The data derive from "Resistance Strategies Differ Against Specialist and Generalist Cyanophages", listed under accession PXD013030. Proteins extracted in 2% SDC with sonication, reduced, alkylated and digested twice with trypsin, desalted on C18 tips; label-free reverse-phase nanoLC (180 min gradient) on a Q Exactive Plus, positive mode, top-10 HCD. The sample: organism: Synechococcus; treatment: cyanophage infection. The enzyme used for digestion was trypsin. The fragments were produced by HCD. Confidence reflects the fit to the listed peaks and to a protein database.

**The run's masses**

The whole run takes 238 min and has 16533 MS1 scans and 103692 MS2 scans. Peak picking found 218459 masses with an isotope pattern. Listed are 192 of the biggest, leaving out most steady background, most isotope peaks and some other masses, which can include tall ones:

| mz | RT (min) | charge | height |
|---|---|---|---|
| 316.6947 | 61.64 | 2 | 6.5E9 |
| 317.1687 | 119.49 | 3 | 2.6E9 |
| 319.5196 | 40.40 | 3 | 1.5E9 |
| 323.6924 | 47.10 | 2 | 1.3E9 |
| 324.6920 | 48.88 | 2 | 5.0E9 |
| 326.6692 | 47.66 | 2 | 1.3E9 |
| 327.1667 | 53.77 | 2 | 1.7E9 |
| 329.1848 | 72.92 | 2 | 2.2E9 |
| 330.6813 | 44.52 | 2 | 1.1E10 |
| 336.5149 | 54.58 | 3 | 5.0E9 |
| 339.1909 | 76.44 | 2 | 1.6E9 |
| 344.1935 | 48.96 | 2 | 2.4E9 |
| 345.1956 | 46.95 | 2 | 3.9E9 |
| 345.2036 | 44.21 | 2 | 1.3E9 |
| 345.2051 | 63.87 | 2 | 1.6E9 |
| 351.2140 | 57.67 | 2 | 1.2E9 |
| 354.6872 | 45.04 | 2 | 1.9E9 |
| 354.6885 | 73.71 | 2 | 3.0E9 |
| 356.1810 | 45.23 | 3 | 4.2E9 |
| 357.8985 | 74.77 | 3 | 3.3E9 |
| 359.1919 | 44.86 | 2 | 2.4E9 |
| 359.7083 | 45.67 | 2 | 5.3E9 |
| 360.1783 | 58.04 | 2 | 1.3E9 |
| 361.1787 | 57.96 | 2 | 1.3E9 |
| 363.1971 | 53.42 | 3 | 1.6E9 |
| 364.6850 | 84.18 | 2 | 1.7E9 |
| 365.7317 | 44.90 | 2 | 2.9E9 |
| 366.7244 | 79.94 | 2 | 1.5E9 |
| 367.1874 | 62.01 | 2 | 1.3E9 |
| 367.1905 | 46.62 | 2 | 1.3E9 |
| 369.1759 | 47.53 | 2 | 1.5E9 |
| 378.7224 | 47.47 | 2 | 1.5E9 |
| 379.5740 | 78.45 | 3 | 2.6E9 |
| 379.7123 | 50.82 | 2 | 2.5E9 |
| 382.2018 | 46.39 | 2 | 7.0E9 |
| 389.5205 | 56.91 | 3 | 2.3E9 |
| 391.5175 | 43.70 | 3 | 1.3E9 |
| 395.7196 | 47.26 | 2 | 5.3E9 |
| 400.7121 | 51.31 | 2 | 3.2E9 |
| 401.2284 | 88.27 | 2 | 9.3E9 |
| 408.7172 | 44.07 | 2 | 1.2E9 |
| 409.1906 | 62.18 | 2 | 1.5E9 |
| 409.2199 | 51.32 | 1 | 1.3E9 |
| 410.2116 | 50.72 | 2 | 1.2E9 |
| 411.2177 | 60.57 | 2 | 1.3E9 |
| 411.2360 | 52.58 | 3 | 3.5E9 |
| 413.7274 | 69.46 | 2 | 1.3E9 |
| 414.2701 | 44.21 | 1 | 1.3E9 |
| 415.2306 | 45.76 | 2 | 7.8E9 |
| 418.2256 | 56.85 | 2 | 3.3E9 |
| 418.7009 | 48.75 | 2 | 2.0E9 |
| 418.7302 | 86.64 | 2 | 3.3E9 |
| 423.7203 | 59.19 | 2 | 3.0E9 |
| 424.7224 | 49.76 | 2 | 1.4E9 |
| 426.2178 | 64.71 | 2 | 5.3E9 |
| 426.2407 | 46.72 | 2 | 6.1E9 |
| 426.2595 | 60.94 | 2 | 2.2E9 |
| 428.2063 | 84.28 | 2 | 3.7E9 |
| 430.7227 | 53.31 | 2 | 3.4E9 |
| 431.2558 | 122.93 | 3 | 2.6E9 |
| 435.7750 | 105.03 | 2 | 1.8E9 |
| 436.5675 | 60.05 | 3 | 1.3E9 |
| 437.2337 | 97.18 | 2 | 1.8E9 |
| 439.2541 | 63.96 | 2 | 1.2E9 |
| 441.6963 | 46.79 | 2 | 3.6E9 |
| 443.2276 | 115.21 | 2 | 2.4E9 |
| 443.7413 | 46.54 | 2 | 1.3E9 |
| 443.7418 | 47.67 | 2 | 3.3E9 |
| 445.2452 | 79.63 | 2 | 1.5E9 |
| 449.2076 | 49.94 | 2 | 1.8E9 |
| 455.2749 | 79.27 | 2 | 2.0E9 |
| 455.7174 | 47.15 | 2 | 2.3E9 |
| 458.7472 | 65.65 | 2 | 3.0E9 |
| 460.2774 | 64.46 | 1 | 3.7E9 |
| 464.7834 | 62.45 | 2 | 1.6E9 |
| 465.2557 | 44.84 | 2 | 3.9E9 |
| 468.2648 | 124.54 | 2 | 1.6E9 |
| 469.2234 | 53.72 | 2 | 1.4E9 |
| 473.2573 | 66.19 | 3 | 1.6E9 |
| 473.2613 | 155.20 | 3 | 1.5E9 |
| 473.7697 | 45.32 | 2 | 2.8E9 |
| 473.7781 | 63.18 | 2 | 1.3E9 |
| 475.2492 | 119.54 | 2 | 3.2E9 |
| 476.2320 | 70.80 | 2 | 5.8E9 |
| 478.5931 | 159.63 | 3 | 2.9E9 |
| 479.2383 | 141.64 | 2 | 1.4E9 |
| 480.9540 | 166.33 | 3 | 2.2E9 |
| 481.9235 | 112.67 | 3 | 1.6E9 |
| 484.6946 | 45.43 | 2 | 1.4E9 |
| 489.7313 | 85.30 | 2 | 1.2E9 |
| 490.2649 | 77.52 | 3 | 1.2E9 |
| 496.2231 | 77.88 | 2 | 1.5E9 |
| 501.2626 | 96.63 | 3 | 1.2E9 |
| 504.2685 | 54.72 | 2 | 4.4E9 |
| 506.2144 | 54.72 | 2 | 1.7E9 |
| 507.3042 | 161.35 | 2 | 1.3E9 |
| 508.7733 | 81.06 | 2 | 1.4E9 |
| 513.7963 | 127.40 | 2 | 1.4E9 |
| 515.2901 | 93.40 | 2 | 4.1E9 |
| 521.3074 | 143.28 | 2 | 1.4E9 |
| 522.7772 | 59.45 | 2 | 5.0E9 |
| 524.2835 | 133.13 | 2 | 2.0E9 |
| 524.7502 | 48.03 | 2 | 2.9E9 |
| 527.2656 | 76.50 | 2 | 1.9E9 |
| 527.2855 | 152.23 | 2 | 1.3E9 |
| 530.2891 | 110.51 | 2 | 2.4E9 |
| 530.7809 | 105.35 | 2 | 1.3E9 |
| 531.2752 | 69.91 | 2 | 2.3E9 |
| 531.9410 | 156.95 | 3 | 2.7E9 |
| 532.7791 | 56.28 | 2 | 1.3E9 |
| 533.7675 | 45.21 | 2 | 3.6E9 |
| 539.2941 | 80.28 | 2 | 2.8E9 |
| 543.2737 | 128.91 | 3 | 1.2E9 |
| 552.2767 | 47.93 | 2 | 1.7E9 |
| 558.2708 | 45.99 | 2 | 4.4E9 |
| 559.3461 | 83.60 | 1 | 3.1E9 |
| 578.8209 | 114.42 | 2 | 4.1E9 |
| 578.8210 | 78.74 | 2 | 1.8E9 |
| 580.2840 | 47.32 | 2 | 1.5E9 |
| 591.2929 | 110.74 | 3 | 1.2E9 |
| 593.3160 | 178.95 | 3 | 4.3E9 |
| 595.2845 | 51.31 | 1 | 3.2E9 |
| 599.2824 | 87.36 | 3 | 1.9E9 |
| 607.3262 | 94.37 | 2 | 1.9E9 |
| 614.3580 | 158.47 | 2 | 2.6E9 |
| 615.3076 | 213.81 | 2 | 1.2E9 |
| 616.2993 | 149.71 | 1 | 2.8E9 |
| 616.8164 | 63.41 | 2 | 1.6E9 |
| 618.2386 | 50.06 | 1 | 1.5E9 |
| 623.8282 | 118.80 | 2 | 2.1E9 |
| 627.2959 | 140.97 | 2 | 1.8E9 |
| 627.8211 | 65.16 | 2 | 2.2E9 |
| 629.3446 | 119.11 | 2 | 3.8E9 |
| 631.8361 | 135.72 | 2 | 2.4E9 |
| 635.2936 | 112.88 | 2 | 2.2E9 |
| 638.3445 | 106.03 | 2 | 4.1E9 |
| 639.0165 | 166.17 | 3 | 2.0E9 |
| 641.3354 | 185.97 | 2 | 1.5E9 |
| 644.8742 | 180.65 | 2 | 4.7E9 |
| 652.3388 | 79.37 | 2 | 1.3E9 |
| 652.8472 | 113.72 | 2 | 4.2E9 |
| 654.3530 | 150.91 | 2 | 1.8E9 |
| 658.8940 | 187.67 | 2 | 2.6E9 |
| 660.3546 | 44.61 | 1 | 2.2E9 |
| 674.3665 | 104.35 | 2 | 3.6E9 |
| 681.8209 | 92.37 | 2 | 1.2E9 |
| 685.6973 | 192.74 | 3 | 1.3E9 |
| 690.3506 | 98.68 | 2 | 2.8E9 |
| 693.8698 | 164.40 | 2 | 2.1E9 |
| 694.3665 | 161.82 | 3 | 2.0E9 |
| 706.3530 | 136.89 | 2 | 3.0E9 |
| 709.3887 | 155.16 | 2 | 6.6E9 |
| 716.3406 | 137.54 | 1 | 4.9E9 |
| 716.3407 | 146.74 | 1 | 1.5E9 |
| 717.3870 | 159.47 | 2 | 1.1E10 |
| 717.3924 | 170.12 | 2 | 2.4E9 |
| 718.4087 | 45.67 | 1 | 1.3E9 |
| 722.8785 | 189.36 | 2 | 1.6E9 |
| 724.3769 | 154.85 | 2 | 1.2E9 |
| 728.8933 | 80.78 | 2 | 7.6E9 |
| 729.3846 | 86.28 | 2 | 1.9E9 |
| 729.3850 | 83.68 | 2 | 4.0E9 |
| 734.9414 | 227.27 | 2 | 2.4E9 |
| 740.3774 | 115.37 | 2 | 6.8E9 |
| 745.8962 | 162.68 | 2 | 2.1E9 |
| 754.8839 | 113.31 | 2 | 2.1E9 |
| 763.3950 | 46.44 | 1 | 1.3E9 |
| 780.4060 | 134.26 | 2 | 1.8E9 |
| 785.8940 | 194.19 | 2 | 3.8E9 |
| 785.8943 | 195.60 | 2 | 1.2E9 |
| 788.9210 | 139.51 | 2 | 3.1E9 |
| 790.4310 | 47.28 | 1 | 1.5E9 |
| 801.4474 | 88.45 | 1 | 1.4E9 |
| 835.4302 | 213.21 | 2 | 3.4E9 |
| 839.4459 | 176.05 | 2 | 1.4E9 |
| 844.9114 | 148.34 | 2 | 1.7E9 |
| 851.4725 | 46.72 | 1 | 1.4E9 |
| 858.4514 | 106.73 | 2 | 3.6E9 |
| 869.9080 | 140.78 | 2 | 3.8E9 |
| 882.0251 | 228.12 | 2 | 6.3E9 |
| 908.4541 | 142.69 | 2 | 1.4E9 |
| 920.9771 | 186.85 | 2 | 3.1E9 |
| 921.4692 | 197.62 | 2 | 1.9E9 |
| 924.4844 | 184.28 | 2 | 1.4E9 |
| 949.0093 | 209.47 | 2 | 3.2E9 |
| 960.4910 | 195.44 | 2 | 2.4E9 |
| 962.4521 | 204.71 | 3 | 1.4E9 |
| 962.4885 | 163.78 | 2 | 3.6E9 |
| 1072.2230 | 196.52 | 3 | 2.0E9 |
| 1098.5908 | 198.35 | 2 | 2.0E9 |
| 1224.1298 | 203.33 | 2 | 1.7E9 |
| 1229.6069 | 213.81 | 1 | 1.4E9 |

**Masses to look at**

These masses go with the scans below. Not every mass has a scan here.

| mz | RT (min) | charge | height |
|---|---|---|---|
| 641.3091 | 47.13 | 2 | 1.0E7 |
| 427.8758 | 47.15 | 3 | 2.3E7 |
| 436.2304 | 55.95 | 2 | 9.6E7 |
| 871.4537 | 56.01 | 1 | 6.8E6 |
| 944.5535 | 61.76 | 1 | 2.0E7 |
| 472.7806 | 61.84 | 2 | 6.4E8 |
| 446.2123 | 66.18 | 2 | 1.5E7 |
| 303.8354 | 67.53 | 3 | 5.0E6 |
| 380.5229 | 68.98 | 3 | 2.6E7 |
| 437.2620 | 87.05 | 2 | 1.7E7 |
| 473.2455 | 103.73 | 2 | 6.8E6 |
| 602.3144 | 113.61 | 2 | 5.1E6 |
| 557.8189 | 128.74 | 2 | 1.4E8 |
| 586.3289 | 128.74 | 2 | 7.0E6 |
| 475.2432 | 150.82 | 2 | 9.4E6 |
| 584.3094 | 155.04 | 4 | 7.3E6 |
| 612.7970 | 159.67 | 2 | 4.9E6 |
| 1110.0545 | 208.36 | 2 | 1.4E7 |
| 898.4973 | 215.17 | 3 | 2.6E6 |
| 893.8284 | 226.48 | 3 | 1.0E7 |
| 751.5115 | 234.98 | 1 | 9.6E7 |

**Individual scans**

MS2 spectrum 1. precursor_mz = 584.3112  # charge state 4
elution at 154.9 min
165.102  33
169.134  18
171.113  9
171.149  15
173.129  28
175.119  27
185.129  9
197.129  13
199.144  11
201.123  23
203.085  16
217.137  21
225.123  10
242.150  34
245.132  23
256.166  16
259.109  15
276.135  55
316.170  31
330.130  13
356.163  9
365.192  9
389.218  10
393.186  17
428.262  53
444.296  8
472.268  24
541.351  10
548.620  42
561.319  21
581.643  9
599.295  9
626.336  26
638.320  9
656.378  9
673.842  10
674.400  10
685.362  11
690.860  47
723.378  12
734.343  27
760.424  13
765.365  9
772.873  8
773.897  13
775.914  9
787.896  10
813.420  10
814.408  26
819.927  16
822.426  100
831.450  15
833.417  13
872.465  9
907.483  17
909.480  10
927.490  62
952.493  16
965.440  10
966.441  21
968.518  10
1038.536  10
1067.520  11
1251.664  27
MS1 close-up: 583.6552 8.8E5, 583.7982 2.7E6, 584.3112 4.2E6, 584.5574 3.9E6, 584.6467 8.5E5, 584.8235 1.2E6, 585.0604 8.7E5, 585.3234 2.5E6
Fragment matches: 175.119 [y(1)+] | 444.296 [y(4)+] | 831.450 [y(8)+] | 968.518 [y(9)+] | 1251.664 [y(12)+] | 626.336 [y(12)++] | 723.378 [y(14)++] | 773.897 [y(15)++] | 822.426 [y(16)++] | 548.620 [y(16)+++] | 581.643 [y(17)+++] | 907.483 [y(18)++] | 276.135 [b(2)+] | 389.218 [b(3)+] | 813.420 [y(16)-H2O++] | 259.109 [b(2)-NH3+] | 169.134 [internal VP-CO] | 171.113 [internal AV] | 197.129 [internal VP] | 203.085 [internal MA] | 217.137 [internal LM-CO] | 242.150 [internal QL] | 245.132 [internal LM] | 316.170 [internal LMA] | 365.192 [internal VHAG] | 393.186 [internal PTGH]
Possible peptides:
#1 FQLMAVPTGHPSVHAGQMVGLR isolated at M+1	90%

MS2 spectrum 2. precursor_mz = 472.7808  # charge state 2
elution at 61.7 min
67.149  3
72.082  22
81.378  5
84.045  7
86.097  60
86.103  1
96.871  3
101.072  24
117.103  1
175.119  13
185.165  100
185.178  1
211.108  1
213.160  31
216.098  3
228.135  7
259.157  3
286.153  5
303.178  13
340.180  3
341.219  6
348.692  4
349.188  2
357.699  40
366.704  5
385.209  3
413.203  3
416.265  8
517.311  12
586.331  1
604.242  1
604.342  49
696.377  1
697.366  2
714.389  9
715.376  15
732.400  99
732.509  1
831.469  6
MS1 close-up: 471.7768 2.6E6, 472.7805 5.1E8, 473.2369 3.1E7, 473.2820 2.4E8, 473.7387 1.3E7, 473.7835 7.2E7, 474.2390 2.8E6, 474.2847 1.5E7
Fragment matches: 175.119 [y(1)+] | 303.178 [y(2)+] | 416.265 [y(3)+] | 517.311 [y(4)+] | 259.157 [y(4)++] | 604.342 [y(5)+] | 732.400 [y(6)+] | 366.704 [y(6)++] | 831.469 [y(7)+] | 213.160 [b(2)+] | 341.219 [b(3)+] | 286.153 [y(2)-NH3+] | 586.331 [y(5)-H2O+] | 714.389 [y(6)-H2O+] | 715.376 [y(6)-NH3+] | 357.699 [y(6)-H2O++] | 185.165 [a(2)+] | 216.098 [internal QS] | 228.135 [internal VQ] | 72.082 [immonium V] | 84.045 [immonium Q-NH3] | 86.097 [immonium L/I] | 101.072 [immonium Q]
Possible peptides:
#1 LVQSTLQR	99%

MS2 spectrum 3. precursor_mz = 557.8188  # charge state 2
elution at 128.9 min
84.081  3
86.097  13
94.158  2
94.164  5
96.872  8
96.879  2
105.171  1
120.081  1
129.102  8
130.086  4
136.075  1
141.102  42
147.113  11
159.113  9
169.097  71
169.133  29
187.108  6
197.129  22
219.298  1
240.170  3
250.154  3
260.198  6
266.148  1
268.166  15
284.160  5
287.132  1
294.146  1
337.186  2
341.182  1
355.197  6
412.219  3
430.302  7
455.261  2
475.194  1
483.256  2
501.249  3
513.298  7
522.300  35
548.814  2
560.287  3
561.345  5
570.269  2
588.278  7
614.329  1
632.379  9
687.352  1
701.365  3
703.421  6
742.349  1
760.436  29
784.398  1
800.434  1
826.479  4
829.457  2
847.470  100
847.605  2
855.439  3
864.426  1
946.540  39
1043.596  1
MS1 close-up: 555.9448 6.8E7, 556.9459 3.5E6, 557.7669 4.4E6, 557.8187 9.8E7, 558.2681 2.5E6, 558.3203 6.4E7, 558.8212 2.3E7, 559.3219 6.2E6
Fragment matches: 147.113 [y(1)+] | 260.198 [y(2)+] | 430.302 [y(4)+] | 561.345 [y(5)+] | 632.379 [y(6)+] | 703.421 [y(7)+] | 760.436 [y(8)+] | 847.470 [y(9)+] | 946.540 [y(10)+] | 1043.596 [y(11)+] | 522.300 [y(11)++] | 169.097 [b(2)+] | 268.166 [b(3)+] | 355.197 [b(4)+] | 412.219 [b(5)+] | 483.256 [b(6)+] | 742.349 [b(9)+] | 855.439 [b(10)+] | 129.102 [y(1)-H2O+] | 130.086 [y(1)-NH3+] | 829.457 [y(9)-H2O+] | 513.298 [y(11)-H2O++] | 250.154 [b(3)-H2O+] | 337.186 [b(4)-H2O+] | 141.102 [a(2)+] | 240.170 [a(3)+] | 455.261 [a(6)+] | 548.814 [prec-H2O++] | 159.113 [internal VS-CO] | 169.133 [internal PV-CO] | 187.108 [internal VS] | 197.129 [internal PV] | 266.148 [internal PVS-H2O] | 284.160 [internal PVS] | 341.182 [internal PVSG] | 84.081 [immonium K-NH3] | 86.097 [immonium L/I]
Possible peptides:
#1 APVSGAAMGLIK	99%

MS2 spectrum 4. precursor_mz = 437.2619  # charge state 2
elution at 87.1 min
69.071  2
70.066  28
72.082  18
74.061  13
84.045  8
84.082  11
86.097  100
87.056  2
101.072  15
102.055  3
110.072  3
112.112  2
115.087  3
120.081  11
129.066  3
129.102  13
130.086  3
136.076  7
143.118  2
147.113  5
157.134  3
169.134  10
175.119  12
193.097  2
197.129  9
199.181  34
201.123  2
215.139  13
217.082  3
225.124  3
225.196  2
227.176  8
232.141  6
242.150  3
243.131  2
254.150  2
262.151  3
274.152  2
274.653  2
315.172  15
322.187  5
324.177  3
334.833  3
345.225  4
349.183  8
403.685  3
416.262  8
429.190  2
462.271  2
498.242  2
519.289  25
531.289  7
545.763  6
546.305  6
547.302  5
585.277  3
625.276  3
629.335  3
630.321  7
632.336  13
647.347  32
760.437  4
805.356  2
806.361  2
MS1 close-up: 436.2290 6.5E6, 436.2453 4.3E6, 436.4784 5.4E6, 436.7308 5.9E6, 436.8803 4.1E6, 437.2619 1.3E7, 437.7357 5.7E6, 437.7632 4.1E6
Fragment matches: 175.119 [y(1)+] | 262.151 [y(2)+] | 349.183 [y(3)+] | 462.271 [y(4)+] | 519.289 [y(5)+] | 647.347 [y(6)+] | 324.177 [y(6)++] | 760.437 [y(7)+] | 227.176 [b(2)+] | 629.335 [y(6)-H2O+] | 630.321 [y(6)-NH3+] | 315.172 [y(6)-H2O++] | 199.181 [a(2)+] | 201.123 [internal LS] | 242.150 [internal LQ] | 84.045 [immonium Q-NH3] | 86.097 [immonium L/I] | 101.072 [immonium Q]
Possible peptides:
#1 LLQGLSSR	99%

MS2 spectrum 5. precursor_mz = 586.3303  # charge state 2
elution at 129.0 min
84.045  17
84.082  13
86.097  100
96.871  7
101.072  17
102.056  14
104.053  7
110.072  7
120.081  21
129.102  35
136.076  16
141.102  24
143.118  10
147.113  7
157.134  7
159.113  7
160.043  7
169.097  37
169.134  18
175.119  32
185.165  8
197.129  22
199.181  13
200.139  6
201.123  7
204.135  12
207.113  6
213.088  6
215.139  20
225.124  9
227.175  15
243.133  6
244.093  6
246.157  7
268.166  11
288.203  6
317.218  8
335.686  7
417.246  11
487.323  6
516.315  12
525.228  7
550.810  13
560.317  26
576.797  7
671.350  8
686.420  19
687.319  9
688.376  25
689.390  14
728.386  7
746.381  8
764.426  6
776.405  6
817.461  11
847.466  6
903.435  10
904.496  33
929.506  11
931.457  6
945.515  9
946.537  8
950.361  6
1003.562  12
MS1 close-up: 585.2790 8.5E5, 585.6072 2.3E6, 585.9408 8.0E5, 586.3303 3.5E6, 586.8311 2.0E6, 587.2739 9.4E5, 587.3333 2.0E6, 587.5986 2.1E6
Fragment matches: no assignments
Possible peptides: unidentified

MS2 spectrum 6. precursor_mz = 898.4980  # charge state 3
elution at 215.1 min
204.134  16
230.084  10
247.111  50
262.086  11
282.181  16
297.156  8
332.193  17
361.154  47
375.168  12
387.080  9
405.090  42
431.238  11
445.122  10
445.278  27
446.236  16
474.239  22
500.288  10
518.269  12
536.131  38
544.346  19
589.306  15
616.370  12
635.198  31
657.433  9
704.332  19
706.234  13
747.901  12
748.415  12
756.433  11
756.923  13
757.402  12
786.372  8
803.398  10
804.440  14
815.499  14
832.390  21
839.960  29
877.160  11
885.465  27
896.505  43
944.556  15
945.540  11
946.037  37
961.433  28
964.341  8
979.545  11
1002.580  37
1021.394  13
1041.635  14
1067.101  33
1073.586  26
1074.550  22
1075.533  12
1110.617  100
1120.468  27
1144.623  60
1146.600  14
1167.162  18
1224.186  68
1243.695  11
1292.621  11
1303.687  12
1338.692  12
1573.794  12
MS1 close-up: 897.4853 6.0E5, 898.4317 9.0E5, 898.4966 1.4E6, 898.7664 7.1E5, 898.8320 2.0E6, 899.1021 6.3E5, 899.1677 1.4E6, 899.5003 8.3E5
Fragment matches: 616.370 [y(5)+] | 885.465 [y(8)+] | 1338.692 [y(12)+] | 747.901 [y(13)++] | 804.440 [y(14)++] | 839.960 [y(15)++] | 896.505 [y(16)++] | 946.037 [y(17)++] | 1002.580 [y(18)++] | 1067.101 [y(19)++] | 1110.617 [y(20)++] | 1167.162 [y(21)++] | 1224.186 [y(22)++] | 247.111 [b(2)+] | 361.154 [b(3)+] | 474.239 [b(4)+] | 803.398 [b(7)+] | 297.156 [b(3)-CH4SO+] | 786.372 [b(7)-NH3+] | 877.160 [prec-CH4SO+++] | 262.086 [internal M[+15.9949]N] | 375.168 [internal M[+15.9949]NL]
Possible peptides:
#1 VM[+15.9949]NLSELVIALRPEVQPGDELNLK	90%

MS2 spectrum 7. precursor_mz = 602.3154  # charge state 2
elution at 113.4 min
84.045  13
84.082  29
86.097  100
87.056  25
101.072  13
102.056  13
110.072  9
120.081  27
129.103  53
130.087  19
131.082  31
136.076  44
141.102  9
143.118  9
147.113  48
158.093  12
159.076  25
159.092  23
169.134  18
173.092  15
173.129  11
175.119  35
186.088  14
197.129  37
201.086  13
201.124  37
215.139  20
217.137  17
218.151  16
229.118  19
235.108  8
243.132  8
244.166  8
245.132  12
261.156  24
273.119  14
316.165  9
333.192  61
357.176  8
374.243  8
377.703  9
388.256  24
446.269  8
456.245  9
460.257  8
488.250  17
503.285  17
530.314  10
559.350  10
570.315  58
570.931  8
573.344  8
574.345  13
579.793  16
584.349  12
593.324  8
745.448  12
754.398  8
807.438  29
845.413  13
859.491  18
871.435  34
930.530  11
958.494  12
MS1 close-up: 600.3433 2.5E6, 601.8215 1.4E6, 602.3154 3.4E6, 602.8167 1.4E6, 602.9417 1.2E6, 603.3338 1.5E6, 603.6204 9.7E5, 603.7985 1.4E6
Fragment matches: 147.113 [y(1)+] | 333.192 [y(2)+] | 530.314 [b(4)+] | 871.435 [b(7)+] | 129.103 [y(1)-H2O+] | 130.087 [y(1)-NH3+] | 316.165 [y(2)-NH3+] | 807.438 [b(7)-CH4SO+] | 570.315 [prec-CH4SO++] | 84.045 [immonium E-H2O] | 84.082 [immonium K-NH3] | 86.097 [immonium L/I] | 102.056 [immonium E] | 159.092 [immonium W]
Possible peptides:
#1 RLLM[+15.9949]PEDWK	90%

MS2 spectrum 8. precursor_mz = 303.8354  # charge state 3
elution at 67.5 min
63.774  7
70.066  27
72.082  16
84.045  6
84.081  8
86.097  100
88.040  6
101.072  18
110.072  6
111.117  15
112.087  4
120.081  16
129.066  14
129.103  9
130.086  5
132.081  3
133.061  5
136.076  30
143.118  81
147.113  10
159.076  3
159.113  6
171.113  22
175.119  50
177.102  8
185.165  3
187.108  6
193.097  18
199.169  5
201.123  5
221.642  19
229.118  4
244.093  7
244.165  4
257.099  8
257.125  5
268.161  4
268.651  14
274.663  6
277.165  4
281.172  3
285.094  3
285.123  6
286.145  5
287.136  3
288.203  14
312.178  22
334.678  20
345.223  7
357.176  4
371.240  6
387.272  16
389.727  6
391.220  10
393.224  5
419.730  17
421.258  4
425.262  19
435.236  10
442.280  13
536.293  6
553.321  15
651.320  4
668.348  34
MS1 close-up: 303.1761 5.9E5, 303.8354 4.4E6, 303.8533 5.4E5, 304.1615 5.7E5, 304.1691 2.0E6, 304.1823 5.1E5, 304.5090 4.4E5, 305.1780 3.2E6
Fragment matches: 175.119 [y(1)+] | 312.178 [y(2)+] | 425.262 [y(3)+] | 553.321 [y(4)+] | 277.165 [y(4)++] | 668.348 [y(5)+] | 334.678 [y(5)++] | 391.220 [y(6)++] | 419.730 [y(7)++] | 129.066 [b(2)+] | 357.176 [b(4)+] | 536.293 [y(4)-NH3+] | 268.651 [y(4)-NH3++] | 651.320 [y(5)-NH3+] | 101.072 [a(2)+] | 143.118 [internal GL-CO] | 171.113 [internal GL] | 201.123 [internal LD-CO] | 229.118 [internal LD] | 244.093 [internal DQ] | 84.045 [immonium Q-NH3] | 86.097 [immonium L/I] | 88.040 [immonium D] | 110.072 [immonium H] | 112.087 [immonium R-NH3]
Possible peptides:
#1 AGLDQLHR	99%

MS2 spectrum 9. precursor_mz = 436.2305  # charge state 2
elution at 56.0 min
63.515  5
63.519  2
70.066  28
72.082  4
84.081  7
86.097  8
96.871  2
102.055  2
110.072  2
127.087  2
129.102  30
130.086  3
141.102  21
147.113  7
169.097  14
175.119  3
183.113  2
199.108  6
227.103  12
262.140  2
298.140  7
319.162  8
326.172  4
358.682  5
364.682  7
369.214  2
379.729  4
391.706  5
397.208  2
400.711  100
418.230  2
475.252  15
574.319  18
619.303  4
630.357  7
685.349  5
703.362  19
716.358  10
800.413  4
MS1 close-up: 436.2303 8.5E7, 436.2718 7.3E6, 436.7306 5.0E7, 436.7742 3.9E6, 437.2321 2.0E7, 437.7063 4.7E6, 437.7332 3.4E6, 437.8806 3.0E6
Fragment matches: 147.113 [y(1)+] | 262.140 [y(2)+] | 319.162 [y(3)+] | 418.230 [y(4)+] | 475.252 [y(5)+] | 574.319 [y(6)+] | 703.362 [y(7)+] | 800.413 [y(8)+] | 400.711 [y(8)++] | 169.097 [b(2)+] | 298.140 [b(3)+] | 397.208 [b(4)+] | 129.102 [y(1)-H2O+] | 130.086 [y(1)-NH3+] | 685.349 [y(7)-H2O+] | 391.706 [y(8)-H2O++] | 141.102 [a(2)+] | 369.214 [a(4)+] | 199.108 [internal PE-CO] | 227.103 [internal PE] | 326.172 [internal PEV] | 70.066 [immonium P] | 72.082 [immonium V] | 84.081 [immonium K-NH3] | 102.055 [immonium E]
Possible peptides:
#1 APEVGVGDK	99%

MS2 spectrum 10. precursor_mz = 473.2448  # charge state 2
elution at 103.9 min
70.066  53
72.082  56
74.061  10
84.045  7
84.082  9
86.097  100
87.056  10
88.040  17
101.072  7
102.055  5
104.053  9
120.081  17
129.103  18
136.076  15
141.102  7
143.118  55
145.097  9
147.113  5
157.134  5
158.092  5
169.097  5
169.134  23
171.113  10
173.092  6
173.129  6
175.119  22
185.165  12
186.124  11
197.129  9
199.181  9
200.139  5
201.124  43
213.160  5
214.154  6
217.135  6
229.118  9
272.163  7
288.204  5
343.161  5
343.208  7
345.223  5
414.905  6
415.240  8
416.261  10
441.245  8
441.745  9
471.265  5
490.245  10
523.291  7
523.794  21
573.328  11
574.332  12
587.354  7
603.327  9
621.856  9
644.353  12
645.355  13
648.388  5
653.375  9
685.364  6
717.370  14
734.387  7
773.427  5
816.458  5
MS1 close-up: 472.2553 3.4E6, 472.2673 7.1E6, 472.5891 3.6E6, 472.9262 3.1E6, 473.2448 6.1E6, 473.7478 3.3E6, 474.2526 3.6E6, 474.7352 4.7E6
Fragment matches: 175.119 [y(1)+] | 343.208 [y(3)+] | 490.245 [y(4)+] | 603.327 [y(5)+] | 717.370 [y(6)+] | 229.118 [b(2)+] | 343.161 [b(3)+] | 158.092 [y(1)-NH3+] | 653.375 [y(6)-CH4SO+] | 88.040 [a(1)+] | 201.124 [a(2)+] | 441.245 [prec-CH4SO++] | 70.066 [immonium P] | 86.097 [immonium L/I] | 87.056 [immonium N] | 104.053 [immonium M]
Possible peptides:
#1 DLNLM[+15.9949]APR	98%

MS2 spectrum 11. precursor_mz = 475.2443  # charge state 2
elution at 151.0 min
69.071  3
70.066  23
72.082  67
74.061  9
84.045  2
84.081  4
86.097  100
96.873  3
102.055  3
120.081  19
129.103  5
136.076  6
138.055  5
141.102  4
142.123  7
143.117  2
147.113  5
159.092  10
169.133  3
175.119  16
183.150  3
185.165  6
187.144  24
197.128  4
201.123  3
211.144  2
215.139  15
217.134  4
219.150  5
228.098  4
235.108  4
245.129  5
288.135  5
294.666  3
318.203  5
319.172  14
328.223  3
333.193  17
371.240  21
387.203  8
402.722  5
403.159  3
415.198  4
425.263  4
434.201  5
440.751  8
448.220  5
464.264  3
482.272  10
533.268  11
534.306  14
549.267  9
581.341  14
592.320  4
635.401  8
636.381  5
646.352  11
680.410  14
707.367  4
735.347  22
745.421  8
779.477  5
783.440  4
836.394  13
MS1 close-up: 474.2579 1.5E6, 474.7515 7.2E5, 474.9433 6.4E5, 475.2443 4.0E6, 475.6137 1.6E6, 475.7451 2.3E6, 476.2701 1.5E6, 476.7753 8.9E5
Fragment matches: 147.113 [y(1)+] | 333.193 [y(2)+] | 448.220 [y(3)+] | 549.267 [y(4)+] | 735.347 [y(5)+] | 836.394 [y(6)+] | 215.139 [b(2)+] | 129.103 [y(1)-H2O+] | 197.128 [b(2)-H2O+] | 187.144 [a(2)+] | 403.159 [internal WTD] | 74.061 [immonium T] | 84.081 [immonium K-NH3] | 86.097 [immonium L/I] | 159.092 [immonium W]
Possible peptides:
#1 ITWTDWK	99%

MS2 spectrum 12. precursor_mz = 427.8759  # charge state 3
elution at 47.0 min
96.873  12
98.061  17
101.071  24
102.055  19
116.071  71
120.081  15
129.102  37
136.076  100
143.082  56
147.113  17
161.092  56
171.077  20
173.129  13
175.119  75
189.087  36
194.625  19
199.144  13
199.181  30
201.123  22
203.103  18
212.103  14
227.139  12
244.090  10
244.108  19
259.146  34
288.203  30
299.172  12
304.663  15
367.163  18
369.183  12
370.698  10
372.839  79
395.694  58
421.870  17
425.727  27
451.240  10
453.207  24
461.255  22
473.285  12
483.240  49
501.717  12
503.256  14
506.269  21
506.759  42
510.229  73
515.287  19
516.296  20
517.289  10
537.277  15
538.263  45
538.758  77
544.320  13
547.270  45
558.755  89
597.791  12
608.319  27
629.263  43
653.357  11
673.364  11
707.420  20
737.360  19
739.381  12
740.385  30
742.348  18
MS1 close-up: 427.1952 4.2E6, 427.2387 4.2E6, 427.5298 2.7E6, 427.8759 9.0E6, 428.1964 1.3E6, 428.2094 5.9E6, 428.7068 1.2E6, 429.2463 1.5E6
Fragment matches: 147.113 [y(1)+] | 537.277 [y(4)+] | 608.319 [y(5)+] | 304.663 [y(5)++] | 737.360 [y(6)+] | 369.183 [y(6)++] | 425.727 [y(7)++] | 483.240 [y(8)++] | 547.270 [y(9)++] | 597.791 [y(10)++] | 189.087 [b(2)+] | 129.102 [y(1)-H2O+] | 473.285 [y(4)-CH4SO+] | 544.320 [y(5)-CH4SO+] | 673.364 [y(6)-CH4SO+] | 451.240 [y(8)-CH4SO++] | 538.263 [y(9)-H2O++] | 538.758 [y(9)-NH3++] | 171.077 [b(2)-H2O+] | 161.092 [a(2)+] | 421.870 [prec-H2O+++] | 101.071 [immonium Q] | 102.055 [immonium E]
Possible peptides:
#1 STQDLEASM[+15.9949]RK	99%

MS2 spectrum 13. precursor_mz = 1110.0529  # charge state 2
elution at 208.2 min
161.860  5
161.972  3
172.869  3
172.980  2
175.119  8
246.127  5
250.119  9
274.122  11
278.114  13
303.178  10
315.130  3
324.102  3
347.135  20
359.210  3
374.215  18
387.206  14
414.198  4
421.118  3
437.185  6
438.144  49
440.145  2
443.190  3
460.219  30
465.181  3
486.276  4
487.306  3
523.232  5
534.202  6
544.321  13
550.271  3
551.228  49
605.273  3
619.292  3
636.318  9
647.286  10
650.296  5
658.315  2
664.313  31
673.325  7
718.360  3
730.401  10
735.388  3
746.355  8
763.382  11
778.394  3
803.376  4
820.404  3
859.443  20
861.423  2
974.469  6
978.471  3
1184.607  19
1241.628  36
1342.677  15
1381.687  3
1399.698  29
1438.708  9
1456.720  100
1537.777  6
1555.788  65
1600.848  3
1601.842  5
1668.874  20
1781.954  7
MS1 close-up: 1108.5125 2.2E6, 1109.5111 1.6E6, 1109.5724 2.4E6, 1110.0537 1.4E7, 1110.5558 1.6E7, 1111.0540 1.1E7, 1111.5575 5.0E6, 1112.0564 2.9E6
Fragment matches: 175.119 [y(1)+] | 303.178 [y(3)+] | 374.215 [y(4)+] | 544.321 [y(6)+] | 730.401 [y(7)+] | 859.443 [y(8)+] | 974.469 [y(9)+] | 1184.607 [y(11)+] | 1241.628 [y(12)+] | 1342.677 [y(13)+] | 1399.698 [y(14)+] | 1456.720 [y(15)+] | 1555.788 [y(16)+] | 778.394 [y(16)++] | 1668.874 [y(17)+] | 1781.954 [y(18)+] | 278.114 [b(2)+] | 438.144 [b(3)+] | 551.228 [b(4)+] | 664.313 [b(5)+] | 763.382 [b(6)+] | 820.404 [b(7)+] | 978.471 [b(9)+] | 1381.687 [y(14)-H2O+] | 1438.708 [y(15)-H2O+] | 1537.777 [y(16)-H2O+] | 421.118 [b(3)-NH3+] | 534.202 [b(4)-NH3+] | 647.286 [b(5)-NH3+] | 746.355 [b(6)-NH3+] | 803.376 [b(7)-NH3+] | 250.119 [a(2)+] | 523.232 [a(4)+] | 636.318 [a(5)+] | 735.388 [a(6)+] | 246.127 [internal C[+57.0215]L-CO] | 274.122 [internal C[+57.0215]L] | 324.102 [internal YC[+57.0215]] | 387.206 [internal C[+57.0215]LI] | 437.185 [internal YC[+57.0215]L] | 486.276 [internal C[+57.0215]LIV] | 550.271 [internal YC[+57.0215]LI]
Possible peptides:
#1 NYC[+57.0215]LIVGGTGPLDEWGIAGAR	99%

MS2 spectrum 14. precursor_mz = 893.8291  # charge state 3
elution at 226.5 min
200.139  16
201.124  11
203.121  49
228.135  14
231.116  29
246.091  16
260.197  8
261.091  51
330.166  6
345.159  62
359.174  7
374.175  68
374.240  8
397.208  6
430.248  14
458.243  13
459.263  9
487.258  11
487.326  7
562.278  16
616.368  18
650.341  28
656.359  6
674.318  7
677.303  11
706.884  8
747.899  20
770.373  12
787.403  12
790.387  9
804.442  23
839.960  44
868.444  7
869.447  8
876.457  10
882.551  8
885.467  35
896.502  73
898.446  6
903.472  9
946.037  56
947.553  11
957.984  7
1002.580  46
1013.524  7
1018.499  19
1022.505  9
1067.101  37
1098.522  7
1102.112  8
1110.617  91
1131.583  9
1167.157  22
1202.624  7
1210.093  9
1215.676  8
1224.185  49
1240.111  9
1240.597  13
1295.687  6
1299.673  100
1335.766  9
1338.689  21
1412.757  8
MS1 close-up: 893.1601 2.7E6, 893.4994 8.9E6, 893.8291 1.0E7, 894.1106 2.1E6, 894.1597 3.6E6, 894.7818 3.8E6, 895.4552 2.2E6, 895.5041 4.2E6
Fragment matches: 260.197 [y(2)+] | 374.240 [y(3)+] | 487.326 [y(4)+] | 616.368 [y(5)+] | 885.467 [y(8)+] | 1013.524 [y(9)+] | 1338.689 [y(12)+] | 747.899 [y(13)++] | 804.442 [y(14)++] | 839.960 [y(15)++] | 896.502 [y(16)++] | 946.037 [y(17)++] | 1002.580 [y(18)++] | 1067.101 [y(19)++] | 1110.617 [y(20)++] | 1167.157 [y(21)++] | 1224.185 [y(22)++] | 231.116 [b(2)+] | 345.159 [b(3)+] | 458.243 [b(4)+] | 674.318 [b(6)+] | 787.403 [b(7)+] | 1102.112 [y(20)-NH3++] | 1215.676 [y(22)-NH3++] | 770.373 [b(7)-NH3+] | 869.447 [b(8)-NH3+] | 203.121 [a(2)+] | 430.248 [a(4)+] | 200.139 [internal NL-CO] | 201.124 [internal LS] | 228.135 [internal NL] | 246.091 [internal MN] | 330.166 [internal LSE] | 359.174 [internal MNL]
Possible peptides:
#1 VMNLSELVIALRPEVQPGDELNLK isolated at M+2	99%

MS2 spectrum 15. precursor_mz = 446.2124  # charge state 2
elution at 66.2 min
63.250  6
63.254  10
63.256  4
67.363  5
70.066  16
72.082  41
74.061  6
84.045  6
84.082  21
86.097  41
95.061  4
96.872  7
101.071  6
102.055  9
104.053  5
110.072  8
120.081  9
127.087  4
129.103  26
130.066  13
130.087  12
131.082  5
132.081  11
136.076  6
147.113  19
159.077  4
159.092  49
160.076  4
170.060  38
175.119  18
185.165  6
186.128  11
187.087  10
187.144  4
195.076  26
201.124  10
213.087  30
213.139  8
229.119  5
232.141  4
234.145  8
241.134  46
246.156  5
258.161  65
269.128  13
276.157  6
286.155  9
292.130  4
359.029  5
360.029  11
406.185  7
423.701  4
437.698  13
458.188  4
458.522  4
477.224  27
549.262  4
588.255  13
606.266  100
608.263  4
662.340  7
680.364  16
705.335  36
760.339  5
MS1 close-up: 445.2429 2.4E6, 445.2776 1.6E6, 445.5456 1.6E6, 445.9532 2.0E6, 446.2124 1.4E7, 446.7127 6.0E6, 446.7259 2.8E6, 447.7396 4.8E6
Fragment matches: 175.119 [y(1)+] | 246.156 [y(2)+] | 406.185 [y(3)+] | 477.224 [y(4)+] | 606.266 [y(5)+] | 705.335 [y(6)+] | 286.155 [b(2)+] | 588.255 [y(5)-H2O+] | 258.161 [a(2)+] | 437.698 [prec-NH3++] | 201.124 [internal VE-CO] | 229.119 [internal VE] | 72.082 [immonium V] | 84.045 [immonium E-H2O] | 102.055 [immonium E] | 159.092 [immonium W]
Possible peptides:
#1 WVEAC[+57.0215]AR	99%

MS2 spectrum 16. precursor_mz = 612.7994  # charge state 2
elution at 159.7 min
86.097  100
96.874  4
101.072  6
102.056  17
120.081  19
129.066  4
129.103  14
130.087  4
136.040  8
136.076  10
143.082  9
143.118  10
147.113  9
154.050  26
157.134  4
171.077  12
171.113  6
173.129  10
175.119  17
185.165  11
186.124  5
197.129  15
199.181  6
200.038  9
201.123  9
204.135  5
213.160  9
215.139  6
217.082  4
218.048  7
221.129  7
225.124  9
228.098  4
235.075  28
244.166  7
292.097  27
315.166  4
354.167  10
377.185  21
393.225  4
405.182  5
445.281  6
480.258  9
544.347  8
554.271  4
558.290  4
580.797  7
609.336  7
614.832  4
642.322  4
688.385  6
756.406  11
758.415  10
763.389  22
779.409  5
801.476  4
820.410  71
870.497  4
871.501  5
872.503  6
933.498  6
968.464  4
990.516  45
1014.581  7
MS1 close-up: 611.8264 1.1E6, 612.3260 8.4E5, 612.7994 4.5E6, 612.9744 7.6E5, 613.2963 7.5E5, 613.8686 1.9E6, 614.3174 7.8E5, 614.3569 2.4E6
Fragment matches: 175.119 [y(1)+] | 393.225 [y(3)+] | 480.258 [y(4)+] | 763.389 [y(6)+] | 820.410 [y(7)+] | 933.498 [y(8)+] | 990.516 [y(9)+] | 235.075 [b(2)+] | 292.097 [b(3)+] | 405.182 [b(4)+] | 171.077 [b(2)-CH4SO+] | 228.098 [b(3)-CH4SO+] | 377.185 [a(4)+] | 580.797 [prec-CH4SO++] | 143.118 [internal GI-CO] | 171.113 [internal GI] | 86.097 [immonium L/I] | 120.081 [immonium F]
Possible peptides:
#1 SM[+15.9949]GIGPWSAFR	99%

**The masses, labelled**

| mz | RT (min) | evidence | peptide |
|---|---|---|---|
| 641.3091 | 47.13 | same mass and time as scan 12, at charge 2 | STQDLEASM[+15.9949]RK |
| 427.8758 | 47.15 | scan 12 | STQDLEASM[+15.9949]RK |
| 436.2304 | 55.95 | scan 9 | APEVGVGDK |
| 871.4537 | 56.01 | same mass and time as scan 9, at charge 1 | APEVGVGDK |
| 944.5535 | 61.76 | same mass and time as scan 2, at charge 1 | LVQSTLQR |
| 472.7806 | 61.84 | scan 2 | LVQSTLQR |
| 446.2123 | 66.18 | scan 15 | WVEAC[+57.0215]AR |
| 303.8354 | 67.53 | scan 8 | AGLDQLHR |
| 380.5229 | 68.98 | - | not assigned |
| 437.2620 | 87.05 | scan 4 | LLQGLSSR |
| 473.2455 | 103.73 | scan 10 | DLNLM[+15.9949]APR |
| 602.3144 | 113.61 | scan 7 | RLLM[+15.9949]PEDWK |
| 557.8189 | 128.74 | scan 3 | APVSGAAMGLIK |
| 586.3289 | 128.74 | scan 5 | not assigned |
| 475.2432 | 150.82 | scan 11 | ITWTDWK |
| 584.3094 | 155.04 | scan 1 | FQLMAVPTGHPSVHAGQMVGLR isolated at M+1 |
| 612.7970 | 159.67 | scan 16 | SM[+15.9949]GIGPWSAFR |
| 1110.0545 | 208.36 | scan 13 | NYC[+57.0215]LIVGGTGPLDEWGIAGAR |
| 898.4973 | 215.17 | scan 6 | VM[+15.9949]NLSELVIALRPEVQPGDELNLK |
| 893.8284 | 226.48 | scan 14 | VMNLSELVIALRPEVQPGDELNLK isolated at M+2 |
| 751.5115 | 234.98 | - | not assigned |